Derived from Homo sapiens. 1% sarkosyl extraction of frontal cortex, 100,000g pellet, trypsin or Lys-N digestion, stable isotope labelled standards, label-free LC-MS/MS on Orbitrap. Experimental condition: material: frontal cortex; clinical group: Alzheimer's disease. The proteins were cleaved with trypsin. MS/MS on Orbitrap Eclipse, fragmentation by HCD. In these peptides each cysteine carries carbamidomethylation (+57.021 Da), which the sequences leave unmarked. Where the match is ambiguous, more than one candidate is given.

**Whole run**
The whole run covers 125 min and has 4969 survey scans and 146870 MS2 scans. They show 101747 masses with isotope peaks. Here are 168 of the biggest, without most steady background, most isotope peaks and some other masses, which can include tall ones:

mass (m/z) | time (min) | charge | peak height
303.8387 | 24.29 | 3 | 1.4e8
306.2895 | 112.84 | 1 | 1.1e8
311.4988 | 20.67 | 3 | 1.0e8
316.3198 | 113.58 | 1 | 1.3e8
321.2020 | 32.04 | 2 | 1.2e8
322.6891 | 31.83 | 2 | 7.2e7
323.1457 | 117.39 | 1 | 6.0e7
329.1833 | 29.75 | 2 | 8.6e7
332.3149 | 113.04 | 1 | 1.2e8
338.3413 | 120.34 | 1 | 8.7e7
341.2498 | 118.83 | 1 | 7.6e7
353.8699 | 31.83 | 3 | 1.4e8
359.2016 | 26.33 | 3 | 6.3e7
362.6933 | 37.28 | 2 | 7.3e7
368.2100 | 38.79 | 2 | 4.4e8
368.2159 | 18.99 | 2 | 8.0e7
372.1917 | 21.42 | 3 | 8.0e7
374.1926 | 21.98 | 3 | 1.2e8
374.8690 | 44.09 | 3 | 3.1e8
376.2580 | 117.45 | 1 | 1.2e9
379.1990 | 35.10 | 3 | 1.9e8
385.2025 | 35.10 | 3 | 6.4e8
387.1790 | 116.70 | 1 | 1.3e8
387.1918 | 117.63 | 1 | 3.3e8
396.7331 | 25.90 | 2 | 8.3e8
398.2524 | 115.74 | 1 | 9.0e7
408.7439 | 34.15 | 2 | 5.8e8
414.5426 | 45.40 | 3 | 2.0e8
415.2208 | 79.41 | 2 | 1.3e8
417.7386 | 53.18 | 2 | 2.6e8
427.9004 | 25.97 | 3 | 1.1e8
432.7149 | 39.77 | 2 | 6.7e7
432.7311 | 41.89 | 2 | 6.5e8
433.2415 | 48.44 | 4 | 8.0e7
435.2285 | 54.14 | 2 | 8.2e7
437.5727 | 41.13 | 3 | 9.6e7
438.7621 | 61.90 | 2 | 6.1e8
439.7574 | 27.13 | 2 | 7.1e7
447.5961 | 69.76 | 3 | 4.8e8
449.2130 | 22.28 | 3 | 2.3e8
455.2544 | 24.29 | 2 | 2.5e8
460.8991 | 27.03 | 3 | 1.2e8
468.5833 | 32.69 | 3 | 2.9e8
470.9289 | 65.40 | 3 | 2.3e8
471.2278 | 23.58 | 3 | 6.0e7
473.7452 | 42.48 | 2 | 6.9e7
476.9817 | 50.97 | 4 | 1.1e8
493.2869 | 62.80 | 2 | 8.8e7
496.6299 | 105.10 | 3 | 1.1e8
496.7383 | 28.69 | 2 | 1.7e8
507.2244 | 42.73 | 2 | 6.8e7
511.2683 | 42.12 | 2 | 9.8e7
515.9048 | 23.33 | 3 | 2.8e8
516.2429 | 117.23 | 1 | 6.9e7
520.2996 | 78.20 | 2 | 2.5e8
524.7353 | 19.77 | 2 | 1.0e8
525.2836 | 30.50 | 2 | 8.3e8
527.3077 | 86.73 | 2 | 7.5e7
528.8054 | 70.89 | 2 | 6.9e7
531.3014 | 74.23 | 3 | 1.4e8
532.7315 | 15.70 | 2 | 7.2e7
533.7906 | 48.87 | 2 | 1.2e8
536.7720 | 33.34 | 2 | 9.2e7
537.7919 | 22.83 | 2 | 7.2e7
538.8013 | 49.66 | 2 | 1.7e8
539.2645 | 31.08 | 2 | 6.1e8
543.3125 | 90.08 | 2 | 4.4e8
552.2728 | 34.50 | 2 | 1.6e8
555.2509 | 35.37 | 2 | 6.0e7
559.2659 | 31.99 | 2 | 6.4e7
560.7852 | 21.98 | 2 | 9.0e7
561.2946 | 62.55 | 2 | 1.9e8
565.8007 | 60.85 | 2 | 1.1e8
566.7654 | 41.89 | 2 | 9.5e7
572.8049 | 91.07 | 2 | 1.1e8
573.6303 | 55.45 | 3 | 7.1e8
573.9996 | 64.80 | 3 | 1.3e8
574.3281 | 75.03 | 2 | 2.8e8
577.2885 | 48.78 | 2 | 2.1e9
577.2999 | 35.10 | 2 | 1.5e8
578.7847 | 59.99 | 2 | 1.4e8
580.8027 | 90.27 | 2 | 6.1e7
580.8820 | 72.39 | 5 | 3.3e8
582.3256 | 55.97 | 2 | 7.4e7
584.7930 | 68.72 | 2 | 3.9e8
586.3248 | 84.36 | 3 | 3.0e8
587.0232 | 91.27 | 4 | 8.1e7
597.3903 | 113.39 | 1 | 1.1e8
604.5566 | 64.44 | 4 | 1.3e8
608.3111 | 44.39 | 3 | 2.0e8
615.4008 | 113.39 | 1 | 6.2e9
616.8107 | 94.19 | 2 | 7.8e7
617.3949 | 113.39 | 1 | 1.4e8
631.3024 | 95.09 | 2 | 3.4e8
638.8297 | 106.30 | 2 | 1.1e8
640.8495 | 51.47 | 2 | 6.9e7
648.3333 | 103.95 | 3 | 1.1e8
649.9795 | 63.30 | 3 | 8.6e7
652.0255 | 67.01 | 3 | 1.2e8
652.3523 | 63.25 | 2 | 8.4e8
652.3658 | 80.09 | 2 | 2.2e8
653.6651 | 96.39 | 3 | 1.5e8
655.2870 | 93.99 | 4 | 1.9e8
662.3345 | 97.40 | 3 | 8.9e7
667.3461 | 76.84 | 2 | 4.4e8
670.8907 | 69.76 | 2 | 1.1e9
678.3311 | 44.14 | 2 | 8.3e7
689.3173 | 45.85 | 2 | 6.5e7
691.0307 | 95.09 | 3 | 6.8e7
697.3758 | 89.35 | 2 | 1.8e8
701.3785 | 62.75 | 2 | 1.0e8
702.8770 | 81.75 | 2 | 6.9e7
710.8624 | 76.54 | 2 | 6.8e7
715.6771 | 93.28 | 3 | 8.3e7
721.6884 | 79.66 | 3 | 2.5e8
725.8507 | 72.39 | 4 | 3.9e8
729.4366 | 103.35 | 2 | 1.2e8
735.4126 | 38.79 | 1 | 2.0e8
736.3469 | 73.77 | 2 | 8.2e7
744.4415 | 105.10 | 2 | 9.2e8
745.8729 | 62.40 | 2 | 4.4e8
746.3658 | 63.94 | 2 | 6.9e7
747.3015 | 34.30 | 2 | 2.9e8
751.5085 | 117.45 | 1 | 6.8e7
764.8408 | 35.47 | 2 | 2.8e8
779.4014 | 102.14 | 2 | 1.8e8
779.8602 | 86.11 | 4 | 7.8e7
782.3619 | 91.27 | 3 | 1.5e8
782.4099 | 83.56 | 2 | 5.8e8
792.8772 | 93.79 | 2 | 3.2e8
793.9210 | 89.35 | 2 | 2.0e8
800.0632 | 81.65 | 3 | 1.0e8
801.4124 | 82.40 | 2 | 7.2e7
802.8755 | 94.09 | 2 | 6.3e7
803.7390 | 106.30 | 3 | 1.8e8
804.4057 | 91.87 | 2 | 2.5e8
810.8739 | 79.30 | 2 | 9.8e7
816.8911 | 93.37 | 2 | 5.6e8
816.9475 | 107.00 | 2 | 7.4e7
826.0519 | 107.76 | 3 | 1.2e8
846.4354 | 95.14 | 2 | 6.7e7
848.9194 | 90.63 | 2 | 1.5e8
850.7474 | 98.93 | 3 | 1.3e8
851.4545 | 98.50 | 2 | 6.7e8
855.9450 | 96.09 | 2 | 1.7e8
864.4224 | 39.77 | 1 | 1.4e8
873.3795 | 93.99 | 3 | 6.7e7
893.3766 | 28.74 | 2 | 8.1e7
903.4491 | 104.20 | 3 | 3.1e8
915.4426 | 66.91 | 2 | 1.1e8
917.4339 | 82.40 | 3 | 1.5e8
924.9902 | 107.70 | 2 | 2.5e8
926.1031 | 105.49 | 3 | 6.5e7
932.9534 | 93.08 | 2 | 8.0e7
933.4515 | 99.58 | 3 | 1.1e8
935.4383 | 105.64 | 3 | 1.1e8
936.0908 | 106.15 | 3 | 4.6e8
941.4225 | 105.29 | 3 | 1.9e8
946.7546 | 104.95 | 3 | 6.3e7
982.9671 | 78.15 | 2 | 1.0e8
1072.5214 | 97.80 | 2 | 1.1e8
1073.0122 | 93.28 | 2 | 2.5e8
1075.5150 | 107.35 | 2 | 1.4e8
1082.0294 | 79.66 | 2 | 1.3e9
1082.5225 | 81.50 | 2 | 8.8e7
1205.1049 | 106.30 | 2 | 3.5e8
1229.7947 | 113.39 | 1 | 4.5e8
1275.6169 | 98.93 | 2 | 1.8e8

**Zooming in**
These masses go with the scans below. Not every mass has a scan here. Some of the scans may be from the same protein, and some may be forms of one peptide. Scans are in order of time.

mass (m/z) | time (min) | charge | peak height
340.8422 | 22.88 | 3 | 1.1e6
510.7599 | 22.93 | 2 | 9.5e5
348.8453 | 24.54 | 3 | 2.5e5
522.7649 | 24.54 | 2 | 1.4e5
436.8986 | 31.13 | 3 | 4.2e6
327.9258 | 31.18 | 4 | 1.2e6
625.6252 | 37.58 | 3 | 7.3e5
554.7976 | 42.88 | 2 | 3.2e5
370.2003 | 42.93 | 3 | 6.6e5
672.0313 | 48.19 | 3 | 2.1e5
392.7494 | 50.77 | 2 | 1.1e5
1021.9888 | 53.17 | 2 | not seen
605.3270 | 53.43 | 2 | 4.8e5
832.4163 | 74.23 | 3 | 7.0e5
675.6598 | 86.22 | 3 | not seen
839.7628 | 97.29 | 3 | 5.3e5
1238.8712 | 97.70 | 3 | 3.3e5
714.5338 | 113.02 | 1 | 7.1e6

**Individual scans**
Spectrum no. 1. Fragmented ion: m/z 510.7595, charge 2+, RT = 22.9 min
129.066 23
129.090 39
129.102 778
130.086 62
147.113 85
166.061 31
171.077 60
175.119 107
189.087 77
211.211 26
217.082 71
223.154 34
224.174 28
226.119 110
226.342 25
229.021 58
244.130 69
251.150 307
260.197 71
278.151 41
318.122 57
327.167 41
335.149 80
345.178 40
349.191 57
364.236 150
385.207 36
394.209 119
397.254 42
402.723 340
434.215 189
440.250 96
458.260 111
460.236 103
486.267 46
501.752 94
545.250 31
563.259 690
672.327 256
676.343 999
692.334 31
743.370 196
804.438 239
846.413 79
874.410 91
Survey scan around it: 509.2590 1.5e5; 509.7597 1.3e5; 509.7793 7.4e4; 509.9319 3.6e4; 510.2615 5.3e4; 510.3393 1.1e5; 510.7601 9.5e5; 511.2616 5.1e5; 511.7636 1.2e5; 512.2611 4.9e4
Ion assignments:
| m/z | ion |
|---|---|
| 676.343 | y5 |
| 563.259 | y4 |
| 402.723 | y6 2+ |
| 804.438 | y6 |
| 434.215 | y3 |
| 394.209 | y6-NH3 2+ |
| 458.260 | b4 |
| 175.119 | y1 |
| 460.236 | y7 2+ |
| 440.250 | b4-H2O |
| 501.752 | precursor-H2O 2+ |
| 335.149 | y2 |
| 189.087 | a2 |
| 217.082 | b2 |
| 244.130 | internal DK |
| 318.122 | y2-NH3 |
| 327.167 | b3-H2O |
| 345.178 | b3 |
| 545.250 | y4-H2O |
Assignment: TDKLEVCR
Match probability: 99%
Protein: Muscleblind-like protein 2 (MBNL2, Q5VZF2)

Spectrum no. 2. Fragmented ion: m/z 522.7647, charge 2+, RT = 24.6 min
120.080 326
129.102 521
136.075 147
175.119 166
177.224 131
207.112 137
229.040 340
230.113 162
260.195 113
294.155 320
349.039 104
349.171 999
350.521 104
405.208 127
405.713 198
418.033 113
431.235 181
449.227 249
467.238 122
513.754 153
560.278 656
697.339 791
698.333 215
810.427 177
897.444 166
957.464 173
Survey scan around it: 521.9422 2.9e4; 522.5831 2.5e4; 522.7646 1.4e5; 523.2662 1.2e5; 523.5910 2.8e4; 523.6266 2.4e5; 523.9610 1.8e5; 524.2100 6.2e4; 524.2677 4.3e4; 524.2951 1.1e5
Ion assignments:
| m/z | ion |
|---|---|
| 349.171 | y5 2+ |
| 697.339 | y5 |
| 560.278 | y4 |
| 120.080 | immonium F |
| 449.227 | y7 2+ |
| 405.713 | y6 2+ |
| 431.235 | y3 |
| 810.427 | y6 |
| 175.119 | y1 |
| 897.444 | y7 |
| 513.754 | precursor-H2O 2+ |
| 207.112 | a2 |
| 467.238 | b4-H2O |
Assignment: FSLHEQQR
Match probability: 99%
Protein: TBC1 domain family member 4 (TBC1D4, O60343)

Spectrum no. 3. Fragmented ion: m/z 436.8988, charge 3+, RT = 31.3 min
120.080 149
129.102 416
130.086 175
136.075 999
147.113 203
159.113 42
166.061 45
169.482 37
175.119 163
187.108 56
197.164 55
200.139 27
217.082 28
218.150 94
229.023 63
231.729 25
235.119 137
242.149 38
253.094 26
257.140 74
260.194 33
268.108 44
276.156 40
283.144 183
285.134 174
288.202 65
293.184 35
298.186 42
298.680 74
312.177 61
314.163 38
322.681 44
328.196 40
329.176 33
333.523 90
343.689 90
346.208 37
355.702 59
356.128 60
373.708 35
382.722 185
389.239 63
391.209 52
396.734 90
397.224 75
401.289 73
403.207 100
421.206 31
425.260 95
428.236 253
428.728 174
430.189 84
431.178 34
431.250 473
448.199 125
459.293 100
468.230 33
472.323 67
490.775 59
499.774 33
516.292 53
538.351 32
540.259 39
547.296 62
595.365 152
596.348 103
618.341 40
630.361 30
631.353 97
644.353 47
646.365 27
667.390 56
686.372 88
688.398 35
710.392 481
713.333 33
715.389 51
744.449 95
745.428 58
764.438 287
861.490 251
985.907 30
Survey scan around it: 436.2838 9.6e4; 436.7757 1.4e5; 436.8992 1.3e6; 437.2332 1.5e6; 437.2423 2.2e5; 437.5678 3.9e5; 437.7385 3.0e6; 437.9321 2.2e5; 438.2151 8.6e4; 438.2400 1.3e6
Ion assignments:
| m/z | ion |
|---|---|
| 136.075 | immonium Y |
| 431.250 | y8 2+ |
| 129.102 | y1-H2O |
| 764.438 | y7 |
| 861.490 | y8 |
| 147.113 | y1 |
| 382.722 | y7 2+ |
| 283.144 | a2 |
| 130.086 | y1-NH3 |
| 285.134 | internal FH |
| 120.080 | immonium F |
| 235.119 | internal HP |
| 448.199 | b3 |
| 596.348 | y5 |
| 459.293 | y4 |
| 403.207 | internal HPPA |
| 218.150 | y2 |
| 333.523 | y9 3+ |
| 430.189 | b3-H2O |
| 298.680 | y5 2+ |
| 257.140 | internal FH-CO |
| 547.296 | internal PAHLQ |
| 667.390 | y6 |
| 516.292 | internal PPAHL |
| 644.353 | internal PPAHLQ |
| 328.196 | y3-H2O |
| 242.149 | internal LQ |
| 346.208 | y3 |
| 499.774 | y9 2+ |
| 713.333 | b6 |
| 329.176 | y3-NH3 |
| 200.139 | y2-H2O |
Assignment: YFHPPAHLQAK
Match probability: 99%
Protein: Muscleblind-like protein 2 (MBNL2, Q5VZF2) (or a close relative)

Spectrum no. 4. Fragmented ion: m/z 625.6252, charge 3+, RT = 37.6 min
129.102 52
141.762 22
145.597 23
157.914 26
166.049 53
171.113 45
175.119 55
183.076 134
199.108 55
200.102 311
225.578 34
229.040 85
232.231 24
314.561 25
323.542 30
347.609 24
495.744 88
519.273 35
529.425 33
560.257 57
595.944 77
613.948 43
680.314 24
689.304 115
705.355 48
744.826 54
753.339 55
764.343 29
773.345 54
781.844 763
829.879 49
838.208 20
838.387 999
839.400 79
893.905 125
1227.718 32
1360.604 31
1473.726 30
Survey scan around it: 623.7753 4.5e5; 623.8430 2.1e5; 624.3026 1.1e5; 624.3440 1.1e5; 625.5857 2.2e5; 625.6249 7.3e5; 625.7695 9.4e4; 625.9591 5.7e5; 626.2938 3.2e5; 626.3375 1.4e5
Ion assignments:
| m/z | ion |
|---|---|
| 838.387 | y14 2+ |
| 781.844 | y13 2+ |
| 200.102 | b2 |
| 183.076 | b2-NH3 |
| 893.905 | y15-NH3 2+ |
| 689.304 | y11 2+ |
| 495.744 | y8 2+ |
| 560.257 | y9 2+ |
| 753.339 | y12 2+ |
| 175.119 | y1 |
| 744.826 | y12-NH3 2+ |
| 829.879 | y14-NH3 2+ |
| 171.113 | internal LG |
| 519.273 | y4 |
Assignment: AQLGQEEEERGECLAR
Match probability: 99%
Protein: Amyloid-beta A4 precursor protein-binding family A member 1 (APBA1, Q02410)

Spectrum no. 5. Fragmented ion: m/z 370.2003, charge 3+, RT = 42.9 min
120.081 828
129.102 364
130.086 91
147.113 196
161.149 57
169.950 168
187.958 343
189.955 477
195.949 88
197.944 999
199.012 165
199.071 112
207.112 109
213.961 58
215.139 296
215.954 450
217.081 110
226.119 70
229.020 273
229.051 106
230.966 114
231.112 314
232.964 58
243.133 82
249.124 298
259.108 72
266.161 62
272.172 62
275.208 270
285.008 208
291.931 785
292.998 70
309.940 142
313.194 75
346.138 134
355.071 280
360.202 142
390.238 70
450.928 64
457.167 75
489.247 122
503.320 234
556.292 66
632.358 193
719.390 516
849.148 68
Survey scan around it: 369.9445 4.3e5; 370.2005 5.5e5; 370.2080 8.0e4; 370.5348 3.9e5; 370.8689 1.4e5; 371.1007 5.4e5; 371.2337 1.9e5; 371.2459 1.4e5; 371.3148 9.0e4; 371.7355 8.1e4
Ion assignments:
| m/z | ion |
|---|---|
| 120.081 | immonium F |
| 719.390 | y6 |
| 129.102 | y1-H2O |
| 215.139 | a2 |
| 275.208 | y2 |
| 503.320 | y4 |
| 147.113 | y1 |
| 632.358 | y5 |
| 360.202 | y6 2+ |
| 489.247 | y8-H2O 2+ |
| 130.086 | y1-NH3 |
| 243.133 | b2 |
| 390.238 | y3 |
Assignment: IEFSELDKK
Match probability: 99%
Protein: Phosphomannomutase 1 (PMM1, Q92871)

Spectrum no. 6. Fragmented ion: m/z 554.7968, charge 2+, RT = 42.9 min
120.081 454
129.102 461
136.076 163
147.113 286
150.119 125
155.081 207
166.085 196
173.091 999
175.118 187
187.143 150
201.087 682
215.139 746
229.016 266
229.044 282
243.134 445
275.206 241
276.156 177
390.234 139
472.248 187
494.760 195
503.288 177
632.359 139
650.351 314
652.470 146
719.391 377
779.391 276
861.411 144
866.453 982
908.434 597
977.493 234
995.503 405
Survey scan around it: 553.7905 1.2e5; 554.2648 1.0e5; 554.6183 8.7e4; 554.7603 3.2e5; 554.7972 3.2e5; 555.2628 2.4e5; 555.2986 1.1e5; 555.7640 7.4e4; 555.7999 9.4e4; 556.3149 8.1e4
The same neutral mass as scan 5, at another charge and at about the same time. Recurring here: that scan's b2, y1, y2, y3, y5 and y6.
Ion assignments:
| m/z | ion |
|---|---|
| 866.453 | y7 |
| 215.139 | a2 |
| 129.102 | y1-H2O |
| 120.081 | immonium F |
| 243.134 | b2 |
| 995.503 | y8 |
| 719.391 | y6 |
| 147.113 | y1 |
| 275.206 | y2 |
| 977.493 | y8-H2O |
| 390.234 | y3 |
| 632.359 | y5 |
Assignment: IEFSELDKK
Match probability: 99%
Protein: Phosphomannomutase 1 (PMM1, Q92871)

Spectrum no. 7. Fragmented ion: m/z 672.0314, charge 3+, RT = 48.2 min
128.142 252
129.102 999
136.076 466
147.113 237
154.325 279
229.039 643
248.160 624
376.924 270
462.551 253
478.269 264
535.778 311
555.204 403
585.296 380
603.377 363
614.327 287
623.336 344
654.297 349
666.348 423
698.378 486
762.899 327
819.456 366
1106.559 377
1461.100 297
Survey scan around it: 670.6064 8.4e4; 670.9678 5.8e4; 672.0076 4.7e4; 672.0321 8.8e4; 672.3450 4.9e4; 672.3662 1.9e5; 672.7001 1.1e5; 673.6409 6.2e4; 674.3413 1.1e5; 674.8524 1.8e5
Ion assignments:
| m/z | ion |
|---|---|
| 129.102 | y1-H2O |
| 248.160 | y2 |
| 698.378 | b6 |
| 666.348 | precursor-NH3 3+ |
| 585.296 | b5 |
| 819.456 | b14 2+ |
| 603.377 | y5 |
| 762.899 | b13 2+ |
| 535.778 | b9 2+ |
| 478.269 | b8 2+ |
| 147.113 | y1 |
Assignment: ARVEELKEDNQVLLETK
Match probability: 99%
Protein: Girdin (CCDC88A, Q3V6T2)

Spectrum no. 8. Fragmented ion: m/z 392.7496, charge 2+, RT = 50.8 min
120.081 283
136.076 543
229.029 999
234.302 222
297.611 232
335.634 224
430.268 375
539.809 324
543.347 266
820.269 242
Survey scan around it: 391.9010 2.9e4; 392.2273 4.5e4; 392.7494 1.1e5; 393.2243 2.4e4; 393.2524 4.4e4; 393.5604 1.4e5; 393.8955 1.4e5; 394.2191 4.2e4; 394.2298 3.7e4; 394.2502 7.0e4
Ion assignments:
| m/z | ion |
|---|---|
| 430.268 | y4 |
| 543.347 | y5 |
Assignment: LQIPSVK
Match probability: 90%
Protein: UPF0606 protein KIAA1549 (KIAA1549, Q9HCM3)

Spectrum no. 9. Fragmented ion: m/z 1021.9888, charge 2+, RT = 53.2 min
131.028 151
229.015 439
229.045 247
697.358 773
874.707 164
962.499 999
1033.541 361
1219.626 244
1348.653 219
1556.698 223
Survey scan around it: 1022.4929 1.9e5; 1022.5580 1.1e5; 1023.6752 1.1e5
Ion assignments:
| m/z | ion |
|---|---|
| 962.499 | y9 |
| 697.358 | y6 |
| 1033.541 | y10 |
| 1219.626 | y12 |
| 1348.653 | y13 |
Assignment: AGGPPESVEGEAPPAPPEAQR
Match probability: 90%
Protein: Zinc finger and SCAN domain-containing protein 18 (ZSCAN18, Q8TBC5)

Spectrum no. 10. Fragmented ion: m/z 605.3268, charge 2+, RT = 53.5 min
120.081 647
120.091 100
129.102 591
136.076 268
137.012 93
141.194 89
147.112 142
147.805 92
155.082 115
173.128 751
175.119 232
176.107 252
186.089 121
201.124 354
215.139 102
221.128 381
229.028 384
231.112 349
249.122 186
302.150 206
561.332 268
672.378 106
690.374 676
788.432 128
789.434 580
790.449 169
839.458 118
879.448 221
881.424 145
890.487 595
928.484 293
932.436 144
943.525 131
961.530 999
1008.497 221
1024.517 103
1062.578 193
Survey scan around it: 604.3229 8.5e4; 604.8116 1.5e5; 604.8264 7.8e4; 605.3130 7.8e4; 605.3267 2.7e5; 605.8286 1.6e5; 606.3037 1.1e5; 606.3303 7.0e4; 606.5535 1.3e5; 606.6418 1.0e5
Ion assignments:
| m/z | ion |
|---|---|
| 961.530 | y9 |
| 173.128 | internal TV-CO |
| 690.374 | y6 |
| 120.081 | immonium F |
| 890.487 | y8 |
| 789.434 | y7 |
| 221.128 | a2 |
| 201.124 | internal TV |
| 231.112 | b2-H2O |
| 561.332 | y5 |
| 175.119 | y1 |
| 302.150 | b3-H2O |
| 1062.578 | y10 |
| 249.122 | b2 |
| 943.525 | y9-H2O |
| 672.378 | y6-H2O |
| 215.139 | internal TI |
Assignment: FTATVETTIAR
Match probability: 99%
Protein: LIM and calponin homology domains-containing protein 1 (LIMCH1, Q9UPQ0)

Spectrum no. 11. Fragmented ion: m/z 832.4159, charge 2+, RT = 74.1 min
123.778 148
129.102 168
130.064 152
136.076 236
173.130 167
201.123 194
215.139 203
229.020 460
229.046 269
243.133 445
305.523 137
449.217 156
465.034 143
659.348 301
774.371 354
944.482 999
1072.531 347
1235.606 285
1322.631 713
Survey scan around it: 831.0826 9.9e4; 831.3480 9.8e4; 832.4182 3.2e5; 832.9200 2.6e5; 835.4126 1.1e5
Ion assignments:
| m/z | ion |
|---|---|
| 944.482 | y8 |
| 1322.631 | y11 |
| 243.133 | b2 |
| 774.371 | y6 |
| 1072.531 | y9 |
| 659.348 | y5 |
| 1235.606 | y10 |
| 136.076 | immonium Y |
| 215.139 | a2 |
Assignment: LEVSYQGLDIENQR
Match probability: 99%
Protein: Girdin (CCDC88A, Q3V6T2)

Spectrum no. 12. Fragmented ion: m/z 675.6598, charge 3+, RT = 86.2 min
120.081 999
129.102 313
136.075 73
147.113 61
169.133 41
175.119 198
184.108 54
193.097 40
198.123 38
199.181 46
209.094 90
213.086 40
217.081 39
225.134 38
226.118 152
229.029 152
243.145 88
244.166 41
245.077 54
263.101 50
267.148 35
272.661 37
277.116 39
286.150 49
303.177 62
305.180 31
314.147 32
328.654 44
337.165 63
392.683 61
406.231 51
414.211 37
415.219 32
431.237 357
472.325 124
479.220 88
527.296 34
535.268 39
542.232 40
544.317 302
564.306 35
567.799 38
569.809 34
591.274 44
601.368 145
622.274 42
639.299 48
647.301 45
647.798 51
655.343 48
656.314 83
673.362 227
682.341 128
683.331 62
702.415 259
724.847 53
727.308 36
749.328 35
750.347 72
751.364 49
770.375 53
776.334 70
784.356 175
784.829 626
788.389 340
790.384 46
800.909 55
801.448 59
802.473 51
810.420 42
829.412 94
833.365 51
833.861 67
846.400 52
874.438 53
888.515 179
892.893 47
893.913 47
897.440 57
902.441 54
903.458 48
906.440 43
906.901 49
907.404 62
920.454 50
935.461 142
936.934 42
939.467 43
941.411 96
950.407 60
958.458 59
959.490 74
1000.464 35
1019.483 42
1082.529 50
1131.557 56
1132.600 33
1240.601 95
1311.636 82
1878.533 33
Ion assignments:
| m/z | ion |
|---|---|
| 120.081 | immonium F |
| 129.102 | y1-H2O |
| 682.341 | y6 |
| 941.411 | y8-NH3 |
| 829.412 | y7 |
| 750.347 | b7 |
| 147.113 | y1 |
| 958.458 | y8 |
| 902.441 | b9-H2O |
| 846.400 | b8-NH3 |
| 406.231 | y4 |
| 920.454 | b9 |
| 535.268 | y5 |
| 305.180 | y3 |
Assignment: GQHLGEQLGFEFFETSAK
Match probability: 99%
Protein: Ras-related protein Rab-3C (RAB3C, Q96E17)
Further peaks fit a co-eluting peptide: NKPDSNQLILEHAGTFFDEIQQR, 4+, precursor 675.84. Ions: y1 175.119, b2 243.145, y2 303.177, y3 431.237, y4 544.317, y5 673.362, b7 784.356, y6 788.389, b8 897.440, y7 935.461, y8 1082.529, y10 1240.601, y11 1311.636

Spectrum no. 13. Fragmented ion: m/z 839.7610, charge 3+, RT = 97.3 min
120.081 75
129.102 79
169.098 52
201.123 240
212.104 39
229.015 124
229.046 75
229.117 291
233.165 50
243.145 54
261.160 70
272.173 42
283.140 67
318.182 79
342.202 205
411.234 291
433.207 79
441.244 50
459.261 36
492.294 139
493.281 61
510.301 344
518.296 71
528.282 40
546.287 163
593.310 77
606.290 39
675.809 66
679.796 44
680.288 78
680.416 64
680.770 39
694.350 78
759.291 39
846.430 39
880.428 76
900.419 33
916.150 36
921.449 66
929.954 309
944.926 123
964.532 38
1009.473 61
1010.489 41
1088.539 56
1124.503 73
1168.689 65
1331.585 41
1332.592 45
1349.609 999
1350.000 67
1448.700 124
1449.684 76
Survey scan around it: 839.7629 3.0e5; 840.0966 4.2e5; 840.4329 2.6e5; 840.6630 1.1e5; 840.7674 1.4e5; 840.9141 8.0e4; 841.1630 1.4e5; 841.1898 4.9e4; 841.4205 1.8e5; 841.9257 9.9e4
Ion assignments:
| m/z | ion |
|---|---|
| 1349.609 | y11 |
| 510.301 | internal PANKV |
| 929.954 | y16 2+ |
| 229.117 | b2 |
| 411.234 | internal PANK |
| 201.123 | a2 |
| 342.202 | b3 |
| 546.287 | b5 |
| 1448.700 | y12 |
| 318.182 | internal LFG |
| 694.350 | y6 |
| 593.310 | y5 |
| 880.428 | y7 |
| 120.081 | immonium F |
| 1124.503 | y9 |
| 518.296 | a5 |
| 261.160 | internal LF |
| 283.140 | internal PAN |
| 921.449 | y16-NH3 2+ |
| 1168.689 | b11 |
| 1009.473 | y8 |
| 1088.539 | y19 2+ |
| 243.145 | internal NK |
| 169.098 | internal PA |
| 233.165 | internal LF-CO |
| 1332.592 | y11-NH3 |
| 272.173 | y2 |
| 1331.585 | y11-H2O |
| 528.282 | b5-H2O |
Assignment: DILFGIPANKVPQDEWTGYTPR
Match probability: 99%
Protein: Isoform 6 of Disks large-associated protein 1 (DLGAP1, O14490-6) (or a close relative)

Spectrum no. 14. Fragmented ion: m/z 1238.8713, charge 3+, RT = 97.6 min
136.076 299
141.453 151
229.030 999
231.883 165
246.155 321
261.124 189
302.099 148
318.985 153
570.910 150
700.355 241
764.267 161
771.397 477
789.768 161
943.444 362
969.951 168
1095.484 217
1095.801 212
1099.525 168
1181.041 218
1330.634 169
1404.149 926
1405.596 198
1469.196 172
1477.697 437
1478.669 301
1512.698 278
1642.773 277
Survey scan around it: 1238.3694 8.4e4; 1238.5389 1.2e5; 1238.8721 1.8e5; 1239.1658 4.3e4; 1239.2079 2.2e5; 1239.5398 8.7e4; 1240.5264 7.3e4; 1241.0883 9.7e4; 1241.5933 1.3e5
Ion assignments:
| m/z | ion |
|---|---|
| 1404.149 | y25 2+ |
| 771.397 | y7 |
| 1477.697 | y13 |
| 943.444 | y9 |
| 246.155 | y2 |
| 136.076 | immonium Y |
| 700.355 | y6 |
| 1181.041 | y21 2+ |
| 1405.596 | b25-H2O 2+ |
| 261.124 | internal PY |
| 1099.525 | y20 2+ |
| 302.099 | b3 |
Assignment: GEDEPYSEPYADYGGLQEHVYEEIGDAPELDAR with an M+1 precursor
Match probability: 90%
Protein: Amyloid-beta A4 precursor protein-binding family A member 1 (APBA1, Q02410)

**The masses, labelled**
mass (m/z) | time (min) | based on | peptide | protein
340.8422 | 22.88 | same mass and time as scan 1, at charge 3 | TDKLEVCR | MBNL2
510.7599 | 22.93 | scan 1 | TDKLEVCR | MBNL2
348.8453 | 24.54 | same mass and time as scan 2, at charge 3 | FSLHEQQR | TBC1D4
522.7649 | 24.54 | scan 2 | FSLHEQQR | TBC1D4
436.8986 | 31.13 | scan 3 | YFHPPAHLQAK | MBNL2 (or a close relative)
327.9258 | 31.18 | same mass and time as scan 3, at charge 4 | YFHPPAHLQAK | MBNL2 (or a close relative)
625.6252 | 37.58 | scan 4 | AQLGQEEEERGECLAR | APBA1
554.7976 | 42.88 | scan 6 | IEFSELDKK | PMM1
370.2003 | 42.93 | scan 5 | IEFSELDKK | PMM1
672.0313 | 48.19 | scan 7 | ARVEELKEDNQVLLETK | CCDC88A
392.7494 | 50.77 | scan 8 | LQIPSVK | KIAA1549
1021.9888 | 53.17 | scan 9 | AGGPPESVEGEAPPAPPEAQR | ZSCAN18
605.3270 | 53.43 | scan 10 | FTATVETTIAR | LIMCH1
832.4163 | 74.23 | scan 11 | LEVSYQGLDIENQR | CCDC88A
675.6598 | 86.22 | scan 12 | GQHLGEQLGFEFFETSAK | RAB3C
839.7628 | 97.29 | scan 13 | DILFGIPANKVPQDEWTGYTPR | DLGAP1 (or a close relative)
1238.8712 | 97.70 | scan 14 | GEDEPYSEPYADYGGLQEHVYEEIGDAPELDAR with an M+1 precursor | APBA1
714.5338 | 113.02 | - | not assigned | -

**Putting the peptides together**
- Scans 1 and 3: 2 peptides of Muscleblind-like protein 2 (MBNL2, Q5VZF2). These scans cover residues 176-183 and 233-243 of its 373 residues. 1 of the peptides could also come from a close relative.
- Scans 4 and 14: 2 peptides of Amyloid-beta A4 precursor protein-binding family A member 1 (APBA1, Q02410). These scans cover residues 62-77 and 178-210 of its 837 residues.
- Scans 7 and 11: 2 peptides of Girdin (CCDC88A, Q3V6T2). These scans cover residues 344-360 and 754-767 of its 1871 residues.